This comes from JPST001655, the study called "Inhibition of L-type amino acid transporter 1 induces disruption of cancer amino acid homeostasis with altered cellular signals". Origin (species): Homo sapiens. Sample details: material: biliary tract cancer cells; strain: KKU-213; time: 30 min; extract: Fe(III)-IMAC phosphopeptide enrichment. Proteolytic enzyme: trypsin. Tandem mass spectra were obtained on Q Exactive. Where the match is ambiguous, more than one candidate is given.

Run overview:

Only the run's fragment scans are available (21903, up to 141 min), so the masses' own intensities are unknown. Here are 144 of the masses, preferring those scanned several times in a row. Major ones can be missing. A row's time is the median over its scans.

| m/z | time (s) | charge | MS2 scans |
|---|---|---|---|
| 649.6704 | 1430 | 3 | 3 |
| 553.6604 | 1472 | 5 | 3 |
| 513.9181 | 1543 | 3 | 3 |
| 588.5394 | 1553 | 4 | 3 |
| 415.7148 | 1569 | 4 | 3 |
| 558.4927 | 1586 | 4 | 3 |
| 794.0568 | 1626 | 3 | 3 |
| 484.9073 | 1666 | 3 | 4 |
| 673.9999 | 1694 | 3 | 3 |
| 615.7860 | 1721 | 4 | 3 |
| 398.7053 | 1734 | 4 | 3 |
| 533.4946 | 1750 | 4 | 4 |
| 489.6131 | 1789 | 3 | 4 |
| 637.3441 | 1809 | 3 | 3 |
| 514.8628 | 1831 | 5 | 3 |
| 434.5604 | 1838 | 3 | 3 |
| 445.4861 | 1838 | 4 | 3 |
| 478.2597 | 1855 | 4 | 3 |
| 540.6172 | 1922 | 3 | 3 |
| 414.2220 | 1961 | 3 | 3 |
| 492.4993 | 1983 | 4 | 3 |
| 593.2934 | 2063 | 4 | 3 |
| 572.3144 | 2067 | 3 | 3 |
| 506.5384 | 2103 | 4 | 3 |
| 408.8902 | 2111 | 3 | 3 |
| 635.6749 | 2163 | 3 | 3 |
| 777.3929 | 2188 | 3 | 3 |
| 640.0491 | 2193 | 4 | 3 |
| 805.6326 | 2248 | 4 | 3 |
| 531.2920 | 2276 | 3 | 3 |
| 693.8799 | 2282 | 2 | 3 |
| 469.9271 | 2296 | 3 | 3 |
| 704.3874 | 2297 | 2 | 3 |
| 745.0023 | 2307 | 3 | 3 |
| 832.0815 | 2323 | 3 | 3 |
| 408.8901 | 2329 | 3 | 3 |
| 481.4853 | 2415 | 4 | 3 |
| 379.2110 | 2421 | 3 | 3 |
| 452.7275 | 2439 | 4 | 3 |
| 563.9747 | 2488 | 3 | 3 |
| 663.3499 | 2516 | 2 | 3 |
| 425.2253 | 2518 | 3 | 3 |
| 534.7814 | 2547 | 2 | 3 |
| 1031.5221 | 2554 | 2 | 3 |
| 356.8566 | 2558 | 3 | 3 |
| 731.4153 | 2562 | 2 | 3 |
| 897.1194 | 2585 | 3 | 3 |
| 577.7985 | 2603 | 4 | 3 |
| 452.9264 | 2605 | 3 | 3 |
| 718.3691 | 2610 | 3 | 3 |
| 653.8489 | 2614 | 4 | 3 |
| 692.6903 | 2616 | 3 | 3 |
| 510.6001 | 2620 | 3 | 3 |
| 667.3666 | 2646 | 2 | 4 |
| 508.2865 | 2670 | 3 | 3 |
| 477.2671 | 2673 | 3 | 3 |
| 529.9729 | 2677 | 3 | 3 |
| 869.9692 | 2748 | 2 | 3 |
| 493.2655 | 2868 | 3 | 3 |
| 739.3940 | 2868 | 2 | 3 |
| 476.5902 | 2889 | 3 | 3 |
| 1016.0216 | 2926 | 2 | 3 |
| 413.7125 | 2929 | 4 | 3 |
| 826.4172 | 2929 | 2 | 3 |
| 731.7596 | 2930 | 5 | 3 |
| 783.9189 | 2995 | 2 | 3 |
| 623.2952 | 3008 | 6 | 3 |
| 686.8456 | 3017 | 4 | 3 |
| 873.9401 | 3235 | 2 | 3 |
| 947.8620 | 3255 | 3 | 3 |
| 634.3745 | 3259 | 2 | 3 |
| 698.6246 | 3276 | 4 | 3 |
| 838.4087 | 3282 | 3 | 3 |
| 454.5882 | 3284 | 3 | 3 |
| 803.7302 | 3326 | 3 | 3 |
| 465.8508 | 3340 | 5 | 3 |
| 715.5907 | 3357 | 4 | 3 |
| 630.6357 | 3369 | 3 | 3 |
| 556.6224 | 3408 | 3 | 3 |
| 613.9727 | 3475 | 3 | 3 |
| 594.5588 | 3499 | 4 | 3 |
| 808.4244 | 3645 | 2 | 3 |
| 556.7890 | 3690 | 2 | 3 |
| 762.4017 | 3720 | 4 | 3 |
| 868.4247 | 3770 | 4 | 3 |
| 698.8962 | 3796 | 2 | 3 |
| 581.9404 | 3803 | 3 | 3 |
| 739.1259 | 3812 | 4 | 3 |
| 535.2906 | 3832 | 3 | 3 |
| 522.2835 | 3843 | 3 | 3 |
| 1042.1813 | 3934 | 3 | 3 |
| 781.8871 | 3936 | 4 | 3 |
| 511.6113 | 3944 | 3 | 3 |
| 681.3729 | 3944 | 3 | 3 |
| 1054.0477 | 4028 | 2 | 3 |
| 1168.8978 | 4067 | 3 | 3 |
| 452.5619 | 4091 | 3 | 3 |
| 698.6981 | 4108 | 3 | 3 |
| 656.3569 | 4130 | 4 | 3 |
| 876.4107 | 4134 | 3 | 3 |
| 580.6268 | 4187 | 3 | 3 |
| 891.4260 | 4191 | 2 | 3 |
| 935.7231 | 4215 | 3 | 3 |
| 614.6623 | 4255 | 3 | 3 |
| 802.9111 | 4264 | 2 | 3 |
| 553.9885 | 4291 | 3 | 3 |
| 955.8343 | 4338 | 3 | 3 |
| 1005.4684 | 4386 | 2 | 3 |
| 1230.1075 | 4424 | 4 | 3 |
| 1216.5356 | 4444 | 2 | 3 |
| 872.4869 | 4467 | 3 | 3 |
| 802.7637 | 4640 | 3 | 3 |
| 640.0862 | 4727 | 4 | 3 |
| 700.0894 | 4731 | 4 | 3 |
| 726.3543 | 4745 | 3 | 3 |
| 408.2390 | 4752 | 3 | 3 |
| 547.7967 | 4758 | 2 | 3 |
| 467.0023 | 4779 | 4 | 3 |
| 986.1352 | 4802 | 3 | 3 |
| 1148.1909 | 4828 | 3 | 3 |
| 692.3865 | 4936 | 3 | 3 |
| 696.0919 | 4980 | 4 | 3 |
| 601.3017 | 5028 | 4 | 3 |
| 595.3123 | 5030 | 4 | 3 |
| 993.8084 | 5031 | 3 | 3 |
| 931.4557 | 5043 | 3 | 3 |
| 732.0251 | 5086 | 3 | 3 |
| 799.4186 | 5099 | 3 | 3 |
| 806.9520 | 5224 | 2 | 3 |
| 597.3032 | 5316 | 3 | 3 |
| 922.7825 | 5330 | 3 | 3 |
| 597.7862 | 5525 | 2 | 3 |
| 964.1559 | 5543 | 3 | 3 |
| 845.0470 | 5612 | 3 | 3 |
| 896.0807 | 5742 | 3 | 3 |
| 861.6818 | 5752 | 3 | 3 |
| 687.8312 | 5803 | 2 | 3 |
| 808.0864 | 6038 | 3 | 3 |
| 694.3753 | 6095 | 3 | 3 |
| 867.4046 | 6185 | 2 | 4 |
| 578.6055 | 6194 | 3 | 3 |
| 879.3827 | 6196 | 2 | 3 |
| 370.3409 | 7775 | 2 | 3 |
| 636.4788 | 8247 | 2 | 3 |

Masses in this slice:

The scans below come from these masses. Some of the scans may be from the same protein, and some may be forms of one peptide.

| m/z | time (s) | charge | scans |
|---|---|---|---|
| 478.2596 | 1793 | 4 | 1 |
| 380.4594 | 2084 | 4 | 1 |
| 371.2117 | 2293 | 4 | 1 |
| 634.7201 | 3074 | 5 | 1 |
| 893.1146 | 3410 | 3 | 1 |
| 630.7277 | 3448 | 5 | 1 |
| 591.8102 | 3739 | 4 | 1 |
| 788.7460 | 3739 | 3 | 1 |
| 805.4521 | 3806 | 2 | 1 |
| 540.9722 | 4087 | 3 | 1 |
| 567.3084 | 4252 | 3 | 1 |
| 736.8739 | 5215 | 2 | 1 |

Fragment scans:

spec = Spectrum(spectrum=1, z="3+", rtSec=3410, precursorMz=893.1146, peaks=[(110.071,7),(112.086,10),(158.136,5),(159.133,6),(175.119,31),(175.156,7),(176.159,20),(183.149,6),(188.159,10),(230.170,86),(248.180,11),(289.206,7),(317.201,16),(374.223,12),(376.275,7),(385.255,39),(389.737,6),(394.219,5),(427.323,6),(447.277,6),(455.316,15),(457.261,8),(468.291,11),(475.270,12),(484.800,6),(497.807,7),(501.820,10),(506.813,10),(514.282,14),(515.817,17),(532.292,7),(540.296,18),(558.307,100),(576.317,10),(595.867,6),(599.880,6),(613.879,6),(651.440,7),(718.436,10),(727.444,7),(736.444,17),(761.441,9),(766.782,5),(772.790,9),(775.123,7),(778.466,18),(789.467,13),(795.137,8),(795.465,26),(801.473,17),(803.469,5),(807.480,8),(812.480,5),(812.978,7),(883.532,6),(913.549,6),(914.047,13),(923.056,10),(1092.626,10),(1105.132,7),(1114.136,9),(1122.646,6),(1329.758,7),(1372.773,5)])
Shortlist:
- (+229.16)-SGTTPK(+229.16)PVINS(+79.97)T(+79.97)PGRT(+79.97)PLR	highly likely, 95%
Source protein: Cell division cycle 5-like protein (CDC5L, Q99459)
Identified fragments: 112.086 imm(R-NH3); 175.119 y1; 230.170 intact tag; 289.206 a1; 317.201 b1; 374.223 b2; 385.255 y3; 389.737 y7-H3PO4 2+; 447.277 a3; 457.261 b3-H2O; 468.291 y4-H3PO4; 475.270 b3; 506.813 b6-H2O 2+; 515.817 b6 2+; 558.307 b4-H2O; 576.317 b4; 613.879 b8 2+; 651.440 int(PK(+229.16)PV); 718.436 b10-H2O 2+; 727.444 b10 2+; 778.466 y7-H3PO4

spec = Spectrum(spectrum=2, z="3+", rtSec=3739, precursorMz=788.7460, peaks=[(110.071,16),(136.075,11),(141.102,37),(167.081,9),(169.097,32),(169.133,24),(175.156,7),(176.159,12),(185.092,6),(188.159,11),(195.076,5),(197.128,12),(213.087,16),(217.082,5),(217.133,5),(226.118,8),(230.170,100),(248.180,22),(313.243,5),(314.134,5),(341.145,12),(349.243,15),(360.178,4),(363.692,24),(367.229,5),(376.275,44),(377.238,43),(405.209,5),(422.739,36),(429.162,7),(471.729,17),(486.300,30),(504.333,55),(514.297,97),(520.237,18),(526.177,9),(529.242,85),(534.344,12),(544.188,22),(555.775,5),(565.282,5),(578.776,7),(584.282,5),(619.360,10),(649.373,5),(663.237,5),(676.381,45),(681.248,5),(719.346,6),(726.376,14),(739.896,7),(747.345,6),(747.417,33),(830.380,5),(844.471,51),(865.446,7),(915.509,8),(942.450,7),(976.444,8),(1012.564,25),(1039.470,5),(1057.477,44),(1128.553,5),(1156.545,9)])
Shortlist:
- (+229.16)-FHPDTDDVPVPAPAGDQK(+229.16)	almost certain, 99%
Source protein: Nucleobindin-1 (NUCB1, Q02818)
Identified fragments: 110.071 imm(H); 141.102 int(PA-CO); 169.097 int(PA); 169.133 int(VP-CO); 185.092 int(PD-CO); 197.128 int(VP); 213.087 int(PD); 217.082 int(DT); 226.118 int(PAG); 230.170 intact tag; 314.134 int(PDT); 341.145 int(PAGD); 349.243 a1; 363.692 b4 2+; 376.275 y1; 377.238 b1; 405.209 b5-H2O 2+; 422.739 y6 2+; 429.162 int(PDTD); 471.729 b6 2+; 486.300 a2; 504.333 y2; 514.297 b2; 520.237 b7-H2O 2+; 529.242 b7 2+; 544.188 int(PDTDD); 578.776 b8 2+; 619.360 y3; 676.381 y4; 726.376 b4; 747.417 y5; 844.471 y6; 915.509 y7; 942.450 b6; 1012.564 y8; 1039.470 b7-H2O; 1057.477 b7; 1128.553 a8; 1156.545 b8

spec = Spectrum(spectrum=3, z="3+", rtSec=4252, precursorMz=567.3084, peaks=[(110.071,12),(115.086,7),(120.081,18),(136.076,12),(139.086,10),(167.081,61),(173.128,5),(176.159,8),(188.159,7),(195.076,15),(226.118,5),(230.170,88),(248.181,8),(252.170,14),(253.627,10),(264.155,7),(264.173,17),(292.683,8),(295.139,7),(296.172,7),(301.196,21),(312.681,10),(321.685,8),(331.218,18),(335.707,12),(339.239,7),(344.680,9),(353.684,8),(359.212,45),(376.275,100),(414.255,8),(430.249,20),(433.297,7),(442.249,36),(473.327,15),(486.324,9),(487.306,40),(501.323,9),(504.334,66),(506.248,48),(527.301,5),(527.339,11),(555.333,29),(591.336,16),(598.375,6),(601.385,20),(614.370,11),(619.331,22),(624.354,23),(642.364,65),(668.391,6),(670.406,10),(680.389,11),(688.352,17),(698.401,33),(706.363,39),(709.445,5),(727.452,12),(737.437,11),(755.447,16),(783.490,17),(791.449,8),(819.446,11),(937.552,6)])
Shortlist:
- (+229.16)-EM(+15.99)ISLLS(+79.97)PQK(+229.16)	almost certain, 99%
Source protein: Afadin- and alpha-actinin-binding protein (SSX2IP, Q9Y2D8)
Identified fragments: 226.118 int(PQ); 230.170 intact tag; 292.683 y3-NH3 2+; 301.196 y3 2+; 331.218 a1; 335.707 y4-H3PO4 2+; 359.212 b1; 376.275 y1; 442.249 b2-CH4SO; 486.324 y2-H2O; 487.306 y2-NH3; 504.334 y2; 506.248 b2; 555.333 b3-CH4SO; 591.336 a3; 601.385 y3; 619.331 b3; 642.364 b4-CH4SO; 670.406 y4-H3PO4; 688.352 b4-H2O; 706.363 b4; 755.447 b5-CH4SO; 783.490 y5-H3PO4; 791.449 a5; 819.446 b5

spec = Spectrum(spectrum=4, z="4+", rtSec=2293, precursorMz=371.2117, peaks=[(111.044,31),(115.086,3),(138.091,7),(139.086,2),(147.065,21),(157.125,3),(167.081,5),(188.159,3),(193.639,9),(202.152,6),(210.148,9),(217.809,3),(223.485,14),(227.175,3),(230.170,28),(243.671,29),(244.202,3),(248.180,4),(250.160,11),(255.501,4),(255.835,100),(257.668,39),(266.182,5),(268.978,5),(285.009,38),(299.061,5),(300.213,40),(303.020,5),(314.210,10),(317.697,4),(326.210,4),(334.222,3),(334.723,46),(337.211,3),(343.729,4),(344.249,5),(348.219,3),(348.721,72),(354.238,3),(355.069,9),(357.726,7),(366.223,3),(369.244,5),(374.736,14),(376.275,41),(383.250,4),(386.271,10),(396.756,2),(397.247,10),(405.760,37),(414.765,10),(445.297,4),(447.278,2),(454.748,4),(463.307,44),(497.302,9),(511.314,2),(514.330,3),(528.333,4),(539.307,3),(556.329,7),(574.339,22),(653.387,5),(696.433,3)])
Shortlist:
- (+229.16)-RQLS(+79.97)PQSK(+229.16)	almost certain, 99%
Source protein: Zinc finger CCCH domain-containing protein 18 (ZC3H18, Q86VM9)
Identified fragments: 193.639 b1 2+; 230.170 intact tag; 257.668 b2 2+; 314.210 b3 2+; 348.721 b4-H3PO4 2+; 376.275 y1; 386.271 b1; 397.247 b5-H3PO4 2+; 445.297 y2-H2O; 463.307 y2; 497.302 b2-NH3; 514.330 b2; 574.339 y3-NH3; 696.433 b4-H3PO4

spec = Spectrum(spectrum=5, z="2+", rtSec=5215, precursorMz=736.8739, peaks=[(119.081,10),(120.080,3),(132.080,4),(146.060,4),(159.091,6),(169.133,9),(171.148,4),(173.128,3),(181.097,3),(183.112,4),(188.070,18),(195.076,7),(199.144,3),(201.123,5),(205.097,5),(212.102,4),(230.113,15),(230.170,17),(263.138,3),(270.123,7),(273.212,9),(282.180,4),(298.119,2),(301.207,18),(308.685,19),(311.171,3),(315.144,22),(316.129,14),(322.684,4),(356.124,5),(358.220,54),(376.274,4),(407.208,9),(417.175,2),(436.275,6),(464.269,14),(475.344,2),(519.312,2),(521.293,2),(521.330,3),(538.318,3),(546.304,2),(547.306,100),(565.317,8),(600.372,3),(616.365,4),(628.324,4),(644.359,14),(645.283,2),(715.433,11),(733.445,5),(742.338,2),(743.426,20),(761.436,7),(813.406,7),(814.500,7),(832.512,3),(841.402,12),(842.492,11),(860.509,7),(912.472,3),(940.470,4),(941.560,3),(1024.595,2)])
Shortlist: no peptide assigned

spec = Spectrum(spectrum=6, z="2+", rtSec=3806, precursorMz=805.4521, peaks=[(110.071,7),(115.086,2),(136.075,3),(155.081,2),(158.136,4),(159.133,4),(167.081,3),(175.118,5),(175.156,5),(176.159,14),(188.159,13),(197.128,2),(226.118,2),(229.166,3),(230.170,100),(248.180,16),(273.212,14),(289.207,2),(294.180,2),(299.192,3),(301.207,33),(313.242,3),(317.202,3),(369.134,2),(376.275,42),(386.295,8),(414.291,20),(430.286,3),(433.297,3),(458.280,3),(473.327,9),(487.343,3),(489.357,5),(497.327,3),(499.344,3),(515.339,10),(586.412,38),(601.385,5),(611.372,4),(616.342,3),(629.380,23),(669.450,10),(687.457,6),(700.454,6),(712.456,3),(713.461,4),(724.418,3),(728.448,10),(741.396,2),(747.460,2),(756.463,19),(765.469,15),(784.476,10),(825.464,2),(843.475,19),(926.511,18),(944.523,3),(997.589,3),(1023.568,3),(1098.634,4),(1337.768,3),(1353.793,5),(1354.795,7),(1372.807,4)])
Shortlist:
- (+229.16)-ALTNVDT(+79.97)PLK(+229.16)	almost certain, 99%
Source protein: Cell division cycle 5-like protein (CDC5L, Q99459)
Identified fragments: 230.170 intact tag; 273.212 a1; 301.207 b1; 376.275 y1; 386.295 a2; 414.291 b2; 487.343 a3; 489.357 y2; 497.327 b3-H2O; 515.339 b3; 586.412 y3; 601.385 a4; 611.372 b4-H2O; 629.380 b4; 669.450 y4-H3PO4; 700.454 a5; 728.448 b5; 756.463 parent-H3PO4 2+; 784.476 y5-H3PO4; 825.464 b6-H2O; 843.475 b6; 926.511 b7-H3PO4; 997.589 y7-H3PO4; 1023.568 b8-H3PO4; 1098.634 y8-H3PO4

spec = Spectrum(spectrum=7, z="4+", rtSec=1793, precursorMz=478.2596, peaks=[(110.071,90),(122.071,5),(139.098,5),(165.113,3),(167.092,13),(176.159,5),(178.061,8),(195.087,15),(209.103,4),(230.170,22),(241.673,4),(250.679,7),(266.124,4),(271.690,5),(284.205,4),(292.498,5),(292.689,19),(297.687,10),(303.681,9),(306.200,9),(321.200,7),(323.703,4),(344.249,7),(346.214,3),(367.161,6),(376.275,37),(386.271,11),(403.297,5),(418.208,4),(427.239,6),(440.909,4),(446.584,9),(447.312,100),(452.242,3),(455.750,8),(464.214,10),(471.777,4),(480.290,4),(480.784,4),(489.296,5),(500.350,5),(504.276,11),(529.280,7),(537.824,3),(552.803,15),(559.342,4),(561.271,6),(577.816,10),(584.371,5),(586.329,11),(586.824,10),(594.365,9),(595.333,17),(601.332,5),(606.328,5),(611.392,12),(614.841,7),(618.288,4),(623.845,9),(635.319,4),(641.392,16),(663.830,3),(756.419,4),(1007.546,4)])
Shortlist:
- (+229.16)-RRS(+79.97)PPPGPDGHAK(+229.16)	almost certain, 99%
Source protein: tRNA (guanine-N(7)-)-methyltransferase non-catalytic subunit WDR4 (WDR4, P57081)
Identified fragments: 110.071 imm(H); 167.092 int(GH-CO); 195.087 int(GH); 209.103 int(HA); 230.170 intact tag; 266.124 int(GHA); 271.690 b2 2+; 292.689 y3 2+; 306.200 b3-H3PO4 2+; 321.200 y4 2+; 367.161 int(PGPD); 376.275 y1; 386.271 b1; 427.239 y6 2+; 447.312 y2; 452.242 b5 2+; 455.750 y7 2+; 464.214 int(PPGPD); 480.290 b7-H3PO4 2+; 504.276 y8 2+; 529.280 b7 2+; 552.803 y9 2+; 584.371 y3; 586.329 b9-H3PO4 2+; 601.332 y10 2+; 611.392 b3-H3PO4; 614.841 b10-H3PO4 2+; 635.319 b9 2+; 641.392 y4; 663.830 b10 2+; 756.419 y5; 1007.546 y8

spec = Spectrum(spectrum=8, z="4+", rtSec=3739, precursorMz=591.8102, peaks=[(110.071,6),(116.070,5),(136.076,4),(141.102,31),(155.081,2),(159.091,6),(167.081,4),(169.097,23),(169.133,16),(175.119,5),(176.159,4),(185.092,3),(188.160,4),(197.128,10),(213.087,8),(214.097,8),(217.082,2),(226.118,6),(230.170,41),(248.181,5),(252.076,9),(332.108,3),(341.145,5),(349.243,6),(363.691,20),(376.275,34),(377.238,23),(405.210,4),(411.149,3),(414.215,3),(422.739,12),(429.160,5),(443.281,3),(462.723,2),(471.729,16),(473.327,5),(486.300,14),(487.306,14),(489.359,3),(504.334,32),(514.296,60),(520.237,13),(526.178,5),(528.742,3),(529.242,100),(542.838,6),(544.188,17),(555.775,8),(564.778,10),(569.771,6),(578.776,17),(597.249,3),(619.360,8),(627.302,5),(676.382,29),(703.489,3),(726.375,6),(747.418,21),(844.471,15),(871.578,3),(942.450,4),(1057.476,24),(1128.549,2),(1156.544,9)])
Same neutral mass as scan 2, at another charge and at about the same time. Shared peaks include scan 2's b8 2+, y1, y2, y3, y4, y5, y6 and y6 2+.
Shortlist:
- (+229.16)-FHPDTDDVPVPAPAGDQK(+229.16)	almost certain, 99%
Source protein: Nucleobindin-1 (NUCB1, Q02818)
Identified fragments: 110.071 imm(H); 141.102 int(PA-CO); 169.097 int(PA); 169.133 int(VP-CO); 185.092 int(PD-CO); 197.128 int(VP); 213.087 int(PD); 217.082 int(DT); 226.118 int(PAG); 230.170 intact tag; 332.108 int(DTD); 341.145 int(PAGD); 349.243 a1; 363.691 b4 2+; 376.275 y1; 377.238 b1; 405.210 b5-H2O 2+; 414.215 b5 2+; 422.739 y6 2+; 429.160 int(PDTD); 462.723 b6-H2O 2+; 471.729 b6 2+; 486.300 a2; 487.306 y2-NH3; 504.334 y2; 514.296 b2; 520.237 b7-H2O 2+; 529.242 b7 2+; 544.188 int(PDTDD); 569.771 b8-H2O 2+; 578.776 b8 2+; 619.360 y3; 627.302 b9 2+; 676.382 y4; 726.375 b4; 747.418 y5; 844.471 y6; 942.450 b6; 1057.476 b7; 1128.549 a8; 1156.544 b8

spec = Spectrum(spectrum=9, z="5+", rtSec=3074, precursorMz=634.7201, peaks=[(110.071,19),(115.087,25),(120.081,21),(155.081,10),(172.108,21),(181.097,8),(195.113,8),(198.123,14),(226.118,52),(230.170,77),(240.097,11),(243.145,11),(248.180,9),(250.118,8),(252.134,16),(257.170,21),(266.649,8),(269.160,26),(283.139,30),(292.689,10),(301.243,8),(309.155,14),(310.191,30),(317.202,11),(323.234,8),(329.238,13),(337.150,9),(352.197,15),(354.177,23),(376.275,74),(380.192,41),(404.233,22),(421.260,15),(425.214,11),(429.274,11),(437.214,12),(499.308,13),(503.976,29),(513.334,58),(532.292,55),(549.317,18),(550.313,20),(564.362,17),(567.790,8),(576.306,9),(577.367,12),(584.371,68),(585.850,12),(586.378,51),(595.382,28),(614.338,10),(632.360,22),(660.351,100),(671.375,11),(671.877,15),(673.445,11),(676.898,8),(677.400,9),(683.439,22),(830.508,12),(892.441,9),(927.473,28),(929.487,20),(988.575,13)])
Shortlist:
- (+229.16)-SSQQPST(+79.97)PQQAPPGQPQQGTFVAHK(+229.16)	more likely than not, 70%
- (+229.16)-SSQQPS(+79.97)TPQQAPPGQPQQGTFVAHK(+229.16)	less likely, 25%
Too few site-determining ions to place the modification firmly.
Source protein: Zinc finger CCCH domain-containing protein 18 (ZC3H18, Q86VM9)
Identified fragments, taking the likeliest candidate: 110.071 imm(H); 120.081 imm(F); 155.081 int(PG); 195.113 int(PP); 198.123 int(QP-CO); 226.118 int(QP); 230.170 intact tag; 252.134 int(PPG); 257.170 y2 2+; 283.139 int(PGQ); 292.689 y3 2+; 317.202 b1; 354.177 int(QQP); 376.275 y1; 380.192 int(PPGQ); 404.233 b2; 425.214 int(PQQA); 513.334 y2; 532.292 b3; 550.313 y8-NH3 2+; 584.371 y3; 614.338 y9-NH3 2+; 632.360 a4; 660.351 b4; 671.375 y10 2+; 671.877 y10 2+ 13C; 683.439 y4; 830.508 y5; 927.473 b7-H3PO4; 988.575 y7

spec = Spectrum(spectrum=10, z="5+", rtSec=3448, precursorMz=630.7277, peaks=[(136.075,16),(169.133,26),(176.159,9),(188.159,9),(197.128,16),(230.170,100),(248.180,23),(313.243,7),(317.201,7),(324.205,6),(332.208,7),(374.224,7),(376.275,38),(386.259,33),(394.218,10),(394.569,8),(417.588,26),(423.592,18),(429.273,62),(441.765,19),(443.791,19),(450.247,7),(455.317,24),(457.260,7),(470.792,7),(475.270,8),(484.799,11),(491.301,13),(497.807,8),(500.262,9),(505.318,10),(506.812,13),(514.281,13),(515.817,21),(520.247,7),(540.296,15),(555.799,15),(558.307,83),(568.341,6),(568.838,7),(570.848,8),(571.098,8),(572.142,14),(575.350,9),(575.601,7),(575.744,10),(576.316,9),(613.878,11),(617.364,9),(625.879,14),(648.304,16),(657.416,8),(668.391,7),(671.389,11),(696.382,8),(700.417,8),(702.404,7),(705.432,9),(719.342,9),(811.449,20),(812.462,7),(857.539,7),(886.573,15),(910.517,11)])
Compared with scan 1, this peptide measures about 472.28 Da heavier. Shared peaks include that scan's b1, b2, b3, b4, b6 2+ and b8 2+. Shifted by that mass: scan 1's y3 to 857.539 (y5 here).
Shortlist:
- (+229.16)-SGTTPK(+229.16)PVINS(+79.97)T(+79.97)PGRT(+79.97)PLRDK(+229.16)	about even, 55%
- (+229.16)-SGTT(+79.97)PK(+229.16)PVINST(+79.97)PGRT(+79.97)PLRDK(+229.16)	less likely, 30%
- (+229.16)-SGTT(+79.97)PK(+229.16)PVINS(+79.97)TPGRT(+79.97)PLRDK(+229.16)	less likely, 5%
Too few site-determining ions to place the modification firmly.
Source protein: Cell division cycle 5-like protein (CDC5L, Q99459)
Identified fragments, taking the likeliest candidate: 230.170 intact tag; 317.201 b1; 324.205 y3 2+; 374.224 b2; 376.275 y1; 429.273 y5 2+; 450.247 y9 3+; 457.260 b3-H2O; 470.792 y6-H3PO4 2+; 475.270 b3; 491.301 y2; 506.812 b6-H2O 2+; 515.817 b6 2+; 558.307 b4-H2O; 576.316 b4; 613.878 b8 2+; 625.879 y9-H3PO4 2+; 657.416 int(TTPK(+229.16)); 857.539 y5

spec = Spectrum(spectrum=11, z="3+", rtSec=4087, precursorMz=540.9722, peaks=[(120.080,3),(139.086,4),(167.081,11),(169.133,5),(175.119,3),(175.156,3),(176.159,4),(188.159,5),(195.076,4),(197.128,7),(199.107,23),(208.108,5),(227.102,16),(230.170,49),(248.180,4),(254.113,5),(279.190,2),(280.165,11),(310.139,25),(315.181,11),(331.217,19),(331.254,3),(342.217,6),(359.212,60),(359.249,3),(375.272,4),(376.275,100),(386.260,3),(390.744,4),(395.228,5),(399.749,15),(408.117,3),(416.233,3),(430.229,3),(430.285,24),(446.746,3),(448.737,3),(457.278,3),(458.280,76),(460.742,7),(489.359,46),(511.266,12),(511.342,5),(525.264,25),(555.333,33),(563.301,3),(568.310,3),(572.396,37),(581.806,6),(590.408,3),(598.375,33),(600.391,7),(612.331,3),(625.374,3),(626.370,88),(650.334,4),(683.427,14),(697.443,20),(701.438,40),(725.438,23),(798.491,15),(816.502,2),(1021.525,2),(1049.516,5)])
Shortlist:
- (+229.16)-EVPAVPET(+79.97)LK(+229.16)	almost certain, 99%
Source protein: Large ribosomal subunit protein uL30 (RPL7, P18124)
Identified fragments: 169.133 int(VP-CO); 197.128 int(VP); 199.107 int(PE-CO); 227.102 int(PE); 230.170 intact tag; 331.217 a1; 359.212 b1; 359.249 y1-NH3; 376.275 y1; 399.749 y5-H3PO4 2+; 408.117 int(PET(+79.97)); 430.285 a2; 448.737 y5 2+; 458.280 b2; 489.359 y2; 555.333 b3; 572.396 y3-H3PO4; 598.375 a4; 626.370 b4; 697.443 a5; 701.438 y4-H3PO4; 725.438 b5; 798.491 y5-H3PO4

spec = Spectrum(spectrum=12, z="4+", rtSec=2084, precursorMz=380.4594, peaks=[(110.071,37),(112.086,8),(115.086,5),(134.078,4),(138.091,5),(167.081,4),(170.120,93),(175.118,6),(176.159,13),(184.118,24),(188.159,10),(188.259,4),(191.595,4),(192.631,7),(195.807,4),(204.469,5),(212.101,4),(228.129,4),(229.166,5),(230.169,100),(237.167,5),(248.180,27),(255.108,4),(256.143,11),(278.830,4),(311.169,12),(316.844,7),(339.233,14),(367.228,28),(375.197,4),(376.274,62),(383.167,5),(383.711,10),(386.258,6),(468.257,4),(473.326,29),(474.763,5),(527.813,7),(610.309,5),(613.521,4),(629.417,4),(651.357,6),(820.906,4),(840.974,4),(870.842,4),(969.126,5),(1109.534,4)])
Shortlist:
- (+229.16)-HQDRLS(+79.97)PK(+229.16)	almost certain, 98%
Source protein: Isoform 2 of Coiled-coil domain-containing protein 50 (CCDC50, Q8IVM0-2)
Identified fragments: 110.071 imm(H); 112.086 imm(R-NH3); 184.118 b1 2+; 230.169 intact tag; 237.167 y2 2+; 256.143 b4 3+; 339.233 a1; 367.228 b1; 375.197 b4-NH3 2+; 376.274 y1; 383.711 b4 2+; 473.326 y2; 474.763 b6-H3PO4 2+; 527.813 y7-H3PO4 2+; 610.309 b3

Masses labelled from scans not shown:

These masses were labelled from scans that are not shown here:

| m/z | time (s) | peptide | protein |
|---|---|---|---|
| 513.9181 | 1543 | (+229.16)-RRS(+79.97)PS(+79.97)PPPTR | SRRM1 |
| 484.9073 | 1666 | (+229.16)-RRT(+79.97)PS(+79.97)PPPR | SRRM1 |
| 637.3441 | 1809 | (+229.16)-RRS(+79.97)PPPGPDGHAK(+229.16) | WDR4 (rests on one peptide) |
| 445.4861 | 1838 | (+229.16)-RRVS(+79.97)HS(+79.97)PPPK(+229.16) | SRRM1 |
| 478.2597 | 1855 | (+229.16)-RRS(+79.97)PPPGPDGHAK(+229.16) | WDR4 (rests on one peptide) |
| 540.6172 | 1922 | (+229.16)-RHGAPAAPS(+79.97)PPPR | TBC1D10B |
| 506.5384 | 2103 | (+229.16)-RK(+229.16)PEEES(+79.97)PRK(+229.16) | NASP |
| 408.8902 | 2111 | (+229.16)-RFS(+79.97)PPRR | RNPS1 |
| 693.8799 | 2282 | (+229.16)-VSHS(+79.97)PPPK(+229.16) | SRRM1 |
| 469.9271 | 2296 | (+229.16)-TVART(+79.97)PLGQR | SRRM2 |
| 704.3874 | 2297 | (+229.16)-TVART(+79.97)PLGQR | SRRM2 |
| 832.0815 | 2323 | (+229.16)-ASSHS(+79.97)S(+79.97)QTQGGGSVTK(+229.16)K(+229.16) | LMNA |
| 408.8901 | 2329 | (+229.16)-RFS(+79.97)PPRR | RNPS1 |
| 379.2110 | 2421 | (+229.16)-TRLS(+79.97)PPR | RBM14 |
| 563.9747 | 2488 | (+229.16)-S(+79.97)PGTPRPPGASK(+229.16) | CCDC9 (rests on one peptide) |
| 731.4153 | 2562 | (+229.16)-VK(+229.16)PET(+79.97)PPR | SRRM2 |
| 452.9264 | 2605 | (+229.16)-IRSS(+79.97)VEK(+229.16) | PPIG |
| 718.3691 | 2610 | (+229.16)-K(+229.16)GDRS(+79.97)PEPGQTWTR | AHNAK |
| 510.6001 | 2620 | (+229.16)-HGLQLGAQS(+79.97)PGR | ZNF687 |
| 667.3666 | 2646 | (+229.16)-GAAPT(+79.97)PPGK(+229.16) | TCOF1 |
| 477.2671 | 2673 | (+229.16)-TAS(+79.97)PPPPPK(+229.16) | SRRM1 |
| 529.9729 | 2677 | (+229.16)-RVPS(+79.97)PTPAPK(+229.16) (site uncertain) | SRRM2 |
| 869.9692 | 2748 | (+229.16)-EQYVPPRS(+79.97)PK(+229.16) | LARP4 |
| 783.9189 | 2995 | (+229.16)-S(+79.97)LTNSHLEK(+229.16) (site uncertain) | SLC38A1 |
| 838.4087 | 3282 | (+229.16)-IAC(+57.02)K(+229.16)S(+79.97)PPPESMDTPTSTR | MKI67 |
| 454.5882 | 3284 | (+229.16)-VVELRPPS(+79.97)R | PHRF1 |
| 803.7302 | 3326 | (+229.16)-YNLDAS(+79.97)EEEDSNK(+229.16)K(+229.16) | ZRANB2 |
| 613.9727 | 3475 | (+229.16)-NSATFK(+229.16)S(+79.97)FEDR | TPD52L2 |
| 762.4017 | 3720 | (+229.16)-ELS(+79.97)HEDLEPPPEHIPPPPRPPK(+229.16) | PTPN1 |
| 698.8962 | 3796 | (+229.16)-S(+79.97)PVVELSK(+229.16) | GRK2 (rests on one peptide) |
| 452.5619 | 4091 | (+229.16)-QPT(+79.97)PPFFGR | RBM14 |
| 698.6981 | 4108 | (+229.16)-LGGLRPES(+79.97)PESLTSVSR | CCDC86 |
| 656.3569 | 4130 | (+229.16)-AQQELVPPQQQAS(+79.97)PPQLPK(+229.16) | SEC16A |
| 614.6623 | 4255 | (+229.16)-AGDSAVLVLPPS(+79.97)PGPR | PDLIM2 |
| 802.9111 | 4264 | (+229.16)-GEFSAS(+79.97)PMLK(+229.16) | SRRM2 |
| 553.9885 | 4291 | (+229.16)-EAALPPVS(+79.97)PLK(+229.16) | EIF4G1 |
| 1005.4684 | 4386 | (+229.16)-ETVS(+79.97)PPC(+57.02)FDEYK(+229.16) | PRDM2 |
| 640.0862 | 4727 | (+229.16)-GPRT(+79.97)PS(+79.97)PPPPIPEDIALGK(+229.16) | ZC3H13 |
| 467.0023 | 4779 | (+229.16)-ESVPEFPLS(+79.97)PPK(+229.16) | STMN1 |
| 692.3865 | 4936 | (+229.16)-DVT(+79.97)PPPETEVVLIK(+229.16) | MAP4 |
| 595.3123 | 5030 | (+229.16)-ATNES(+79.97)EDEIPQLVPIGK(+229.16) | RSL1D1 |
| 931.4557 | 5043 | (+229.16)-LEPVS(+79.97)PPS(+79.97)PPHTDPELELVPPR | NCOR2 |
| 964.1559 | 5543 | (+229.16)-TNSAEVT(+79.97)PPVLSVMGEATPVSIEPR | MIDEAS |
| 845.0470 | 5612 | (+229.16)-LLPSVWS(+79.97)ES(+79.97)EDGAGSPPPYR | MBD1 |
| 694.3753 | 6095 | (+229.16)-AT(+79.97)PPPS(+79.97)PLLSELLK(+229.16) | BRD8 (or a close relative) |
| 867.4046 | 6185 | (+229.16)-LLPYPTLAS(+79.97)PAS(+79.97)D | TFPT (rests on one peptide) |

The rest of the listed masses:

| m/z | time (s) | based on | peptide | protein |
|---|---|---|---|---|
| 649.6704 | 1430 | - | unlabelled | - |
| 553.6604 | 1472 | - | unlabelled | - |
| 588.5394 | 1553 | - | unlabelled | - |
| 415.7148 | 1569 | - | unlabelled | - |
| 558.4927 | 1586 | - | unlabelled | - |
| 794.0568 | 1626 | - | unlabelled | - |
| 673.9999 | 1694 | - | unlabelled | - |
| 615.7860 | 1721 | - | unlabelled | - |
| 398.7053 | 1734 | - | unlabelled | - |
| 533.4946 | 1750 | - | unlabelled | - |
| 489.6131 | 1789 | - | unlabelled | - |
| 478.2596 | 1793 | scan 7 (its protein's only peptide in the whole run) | (+229.16)-RRS(+79.97)PPPGPDGHAK(+229.16) | WDR4 (rests on one peptide) |
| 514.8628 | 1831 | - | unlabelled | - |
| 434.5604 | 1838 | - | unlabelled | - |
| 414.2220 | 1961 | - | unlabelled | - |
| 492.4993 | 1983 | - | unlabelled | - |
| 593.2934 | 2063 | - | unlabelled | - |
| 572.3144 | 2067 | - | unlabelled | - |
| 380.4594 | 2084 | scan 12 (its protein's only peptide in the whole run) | (+229.16)-HQDRLS(+79.97)PK(+229.16) | CCDC50 (rests on one peptide) |
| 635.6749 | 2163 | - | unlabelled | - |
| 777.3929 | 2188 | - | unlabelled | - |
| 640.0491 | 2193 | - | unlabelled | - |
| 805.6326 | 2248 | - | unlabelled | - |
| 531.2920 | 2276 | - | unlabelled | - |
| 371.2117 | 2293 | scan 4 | (+229.16)-RQLS(+79.97)PQSK(+229.16) | ZC3H18 |
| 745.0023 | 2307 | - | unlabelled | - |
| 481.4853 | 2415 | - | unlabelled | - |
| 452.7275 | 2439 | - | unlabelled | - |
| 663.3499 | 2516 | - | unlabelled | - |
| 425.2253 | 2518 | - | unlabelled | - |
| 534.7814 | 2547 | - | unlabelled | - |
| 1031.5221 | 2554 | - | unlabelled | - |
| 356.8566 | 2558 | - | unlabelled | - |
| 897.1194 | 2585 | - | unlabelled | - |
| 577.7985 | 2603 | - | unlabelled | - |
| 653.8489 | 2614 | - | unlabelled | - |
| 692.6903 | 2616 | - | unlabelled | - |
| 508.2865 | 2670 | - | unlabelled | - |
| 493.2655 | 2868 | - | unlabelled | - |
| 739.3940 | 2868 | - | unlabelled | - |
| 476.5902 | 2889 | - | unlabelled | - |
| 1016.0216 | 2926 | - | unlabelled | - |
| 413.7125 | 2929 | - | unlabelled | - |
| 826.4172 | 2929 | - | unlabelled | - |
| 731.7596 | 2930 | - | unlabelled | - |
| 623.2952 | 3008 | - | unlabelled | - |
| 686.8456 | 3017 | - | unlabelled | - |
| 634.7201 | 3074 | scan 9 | (+229.16)-SSQQPST(+79.97)PQQAPPGQPQQGTFVAHK(+229.16) (site uncertain) | ZC3H18 |
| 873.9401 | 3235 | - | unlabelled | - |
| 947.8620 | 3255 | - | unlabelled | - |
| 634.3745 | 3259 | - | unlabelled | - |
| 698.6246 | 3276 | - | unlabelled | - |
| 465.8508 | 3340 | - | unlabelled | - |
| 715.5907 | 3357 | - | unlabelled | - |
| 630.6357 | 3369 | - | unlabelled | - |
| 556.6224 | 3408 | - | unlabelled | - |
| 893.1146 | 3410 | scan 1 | (+229.16)-SGTTPK(+229.16)PVINS(+79.97)T(+79.97)PGRT(+79.97)PLR | CDC5L |
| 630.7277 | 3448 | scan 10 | (+229.16)-SGTTPK(+229.16)PVINS(+79.97)T(+79.97)PGRT(+79.97)PLRDK(+229.16) (site uncertain) | CDC5L |
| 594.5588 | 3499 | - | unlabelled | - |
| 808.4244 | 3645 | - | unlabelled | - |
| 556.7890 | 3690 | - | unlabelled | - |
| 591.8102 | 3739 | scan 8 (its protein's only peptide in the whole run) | (+229.16)-FHPDTDDVPVPAPAGDQK(+229.16) | NUCB1 (rests on one peptide) |
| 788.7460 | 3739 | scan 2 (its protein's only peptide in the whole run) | (+229.16)-FHPDTDDVPVPAPAGDQK(+229.16) | NUCB1 (rests on one peptide) |
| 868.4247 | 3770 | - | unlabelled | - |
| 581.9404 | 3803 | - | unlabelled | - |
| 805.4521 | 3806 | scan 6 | (+229.16)-ALTNVDT(+79.97)PLK(+229.16) | CDC5L |
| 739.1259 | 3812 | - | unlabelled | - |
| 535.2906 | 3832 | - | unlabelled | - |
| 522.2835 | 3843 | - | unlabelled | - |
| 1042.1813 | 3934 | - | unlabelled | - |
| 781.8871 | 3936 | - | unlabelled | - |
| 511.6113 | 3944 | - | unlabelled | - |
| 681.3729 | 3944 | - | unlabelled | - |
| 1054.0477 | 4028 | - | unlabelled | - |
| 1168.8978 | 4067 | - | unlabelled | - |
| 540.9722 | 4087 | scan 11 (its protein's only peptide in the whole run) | (+229.16)-EVPAVPET(+79.97)LK(+229.16) | RPL7 (rests on one peptide) |
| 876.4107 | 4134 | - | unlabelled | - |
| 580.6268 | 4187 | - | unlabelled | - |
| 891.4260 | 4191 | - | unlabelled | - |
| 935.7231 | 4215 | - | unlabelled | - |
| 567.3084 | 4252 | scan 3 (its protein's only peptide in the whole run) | (+229.16)-EM(+15.99)ISLLS(+79.97)PQK(+229.16) | SSX2IP (rests on one peptide) |
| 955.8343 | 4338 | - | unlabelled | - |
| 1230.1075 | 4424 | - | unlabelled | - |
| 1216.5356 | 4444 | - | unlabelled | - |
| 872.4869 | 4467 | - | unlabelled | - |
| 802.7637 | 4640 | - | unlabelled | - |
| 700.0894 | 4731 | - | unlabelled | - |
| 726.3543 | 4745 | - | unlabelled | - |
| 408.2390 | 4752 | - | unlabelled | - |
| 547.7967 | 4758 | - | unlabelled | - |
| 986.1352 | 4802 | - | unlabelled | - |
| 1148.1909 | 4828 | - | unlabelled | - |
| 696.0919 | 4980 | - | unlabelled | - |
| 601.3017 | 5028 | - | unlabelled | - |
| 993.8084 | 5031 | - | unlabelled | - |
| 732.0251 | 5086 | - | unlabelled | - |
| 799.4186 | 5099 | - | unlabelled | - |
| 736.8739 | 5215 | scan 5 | unlabelled | - |
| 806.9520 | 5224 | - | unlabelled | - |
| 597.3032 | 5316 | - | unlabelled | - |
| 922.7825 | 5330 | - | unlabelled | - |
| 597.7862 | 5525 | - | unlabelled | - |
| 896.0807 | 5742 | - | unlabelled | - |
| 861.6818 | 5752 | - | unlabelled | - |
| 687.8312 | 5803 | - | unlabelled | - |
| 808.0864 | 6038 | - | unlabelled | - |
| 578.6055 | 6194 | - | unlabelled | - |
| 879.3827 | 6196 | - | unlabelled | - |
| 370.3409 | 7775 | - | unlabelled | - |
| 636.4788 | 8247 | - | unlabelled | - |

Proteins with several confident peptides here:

- Scans 1, 6 and 10: 3 peptides of Cell division cycle 5-like protein (CDC5L, Q99459). These scans cover residues 371-380 and 427-447 of its 802 residues.
- Scans 4 and 9: 2 peptides of Zinc finger CCCH domain-containing protein 18 (ZC3H18, Q86VM9). These scans cover residues 790-814 and 890-897 of its 953 residues.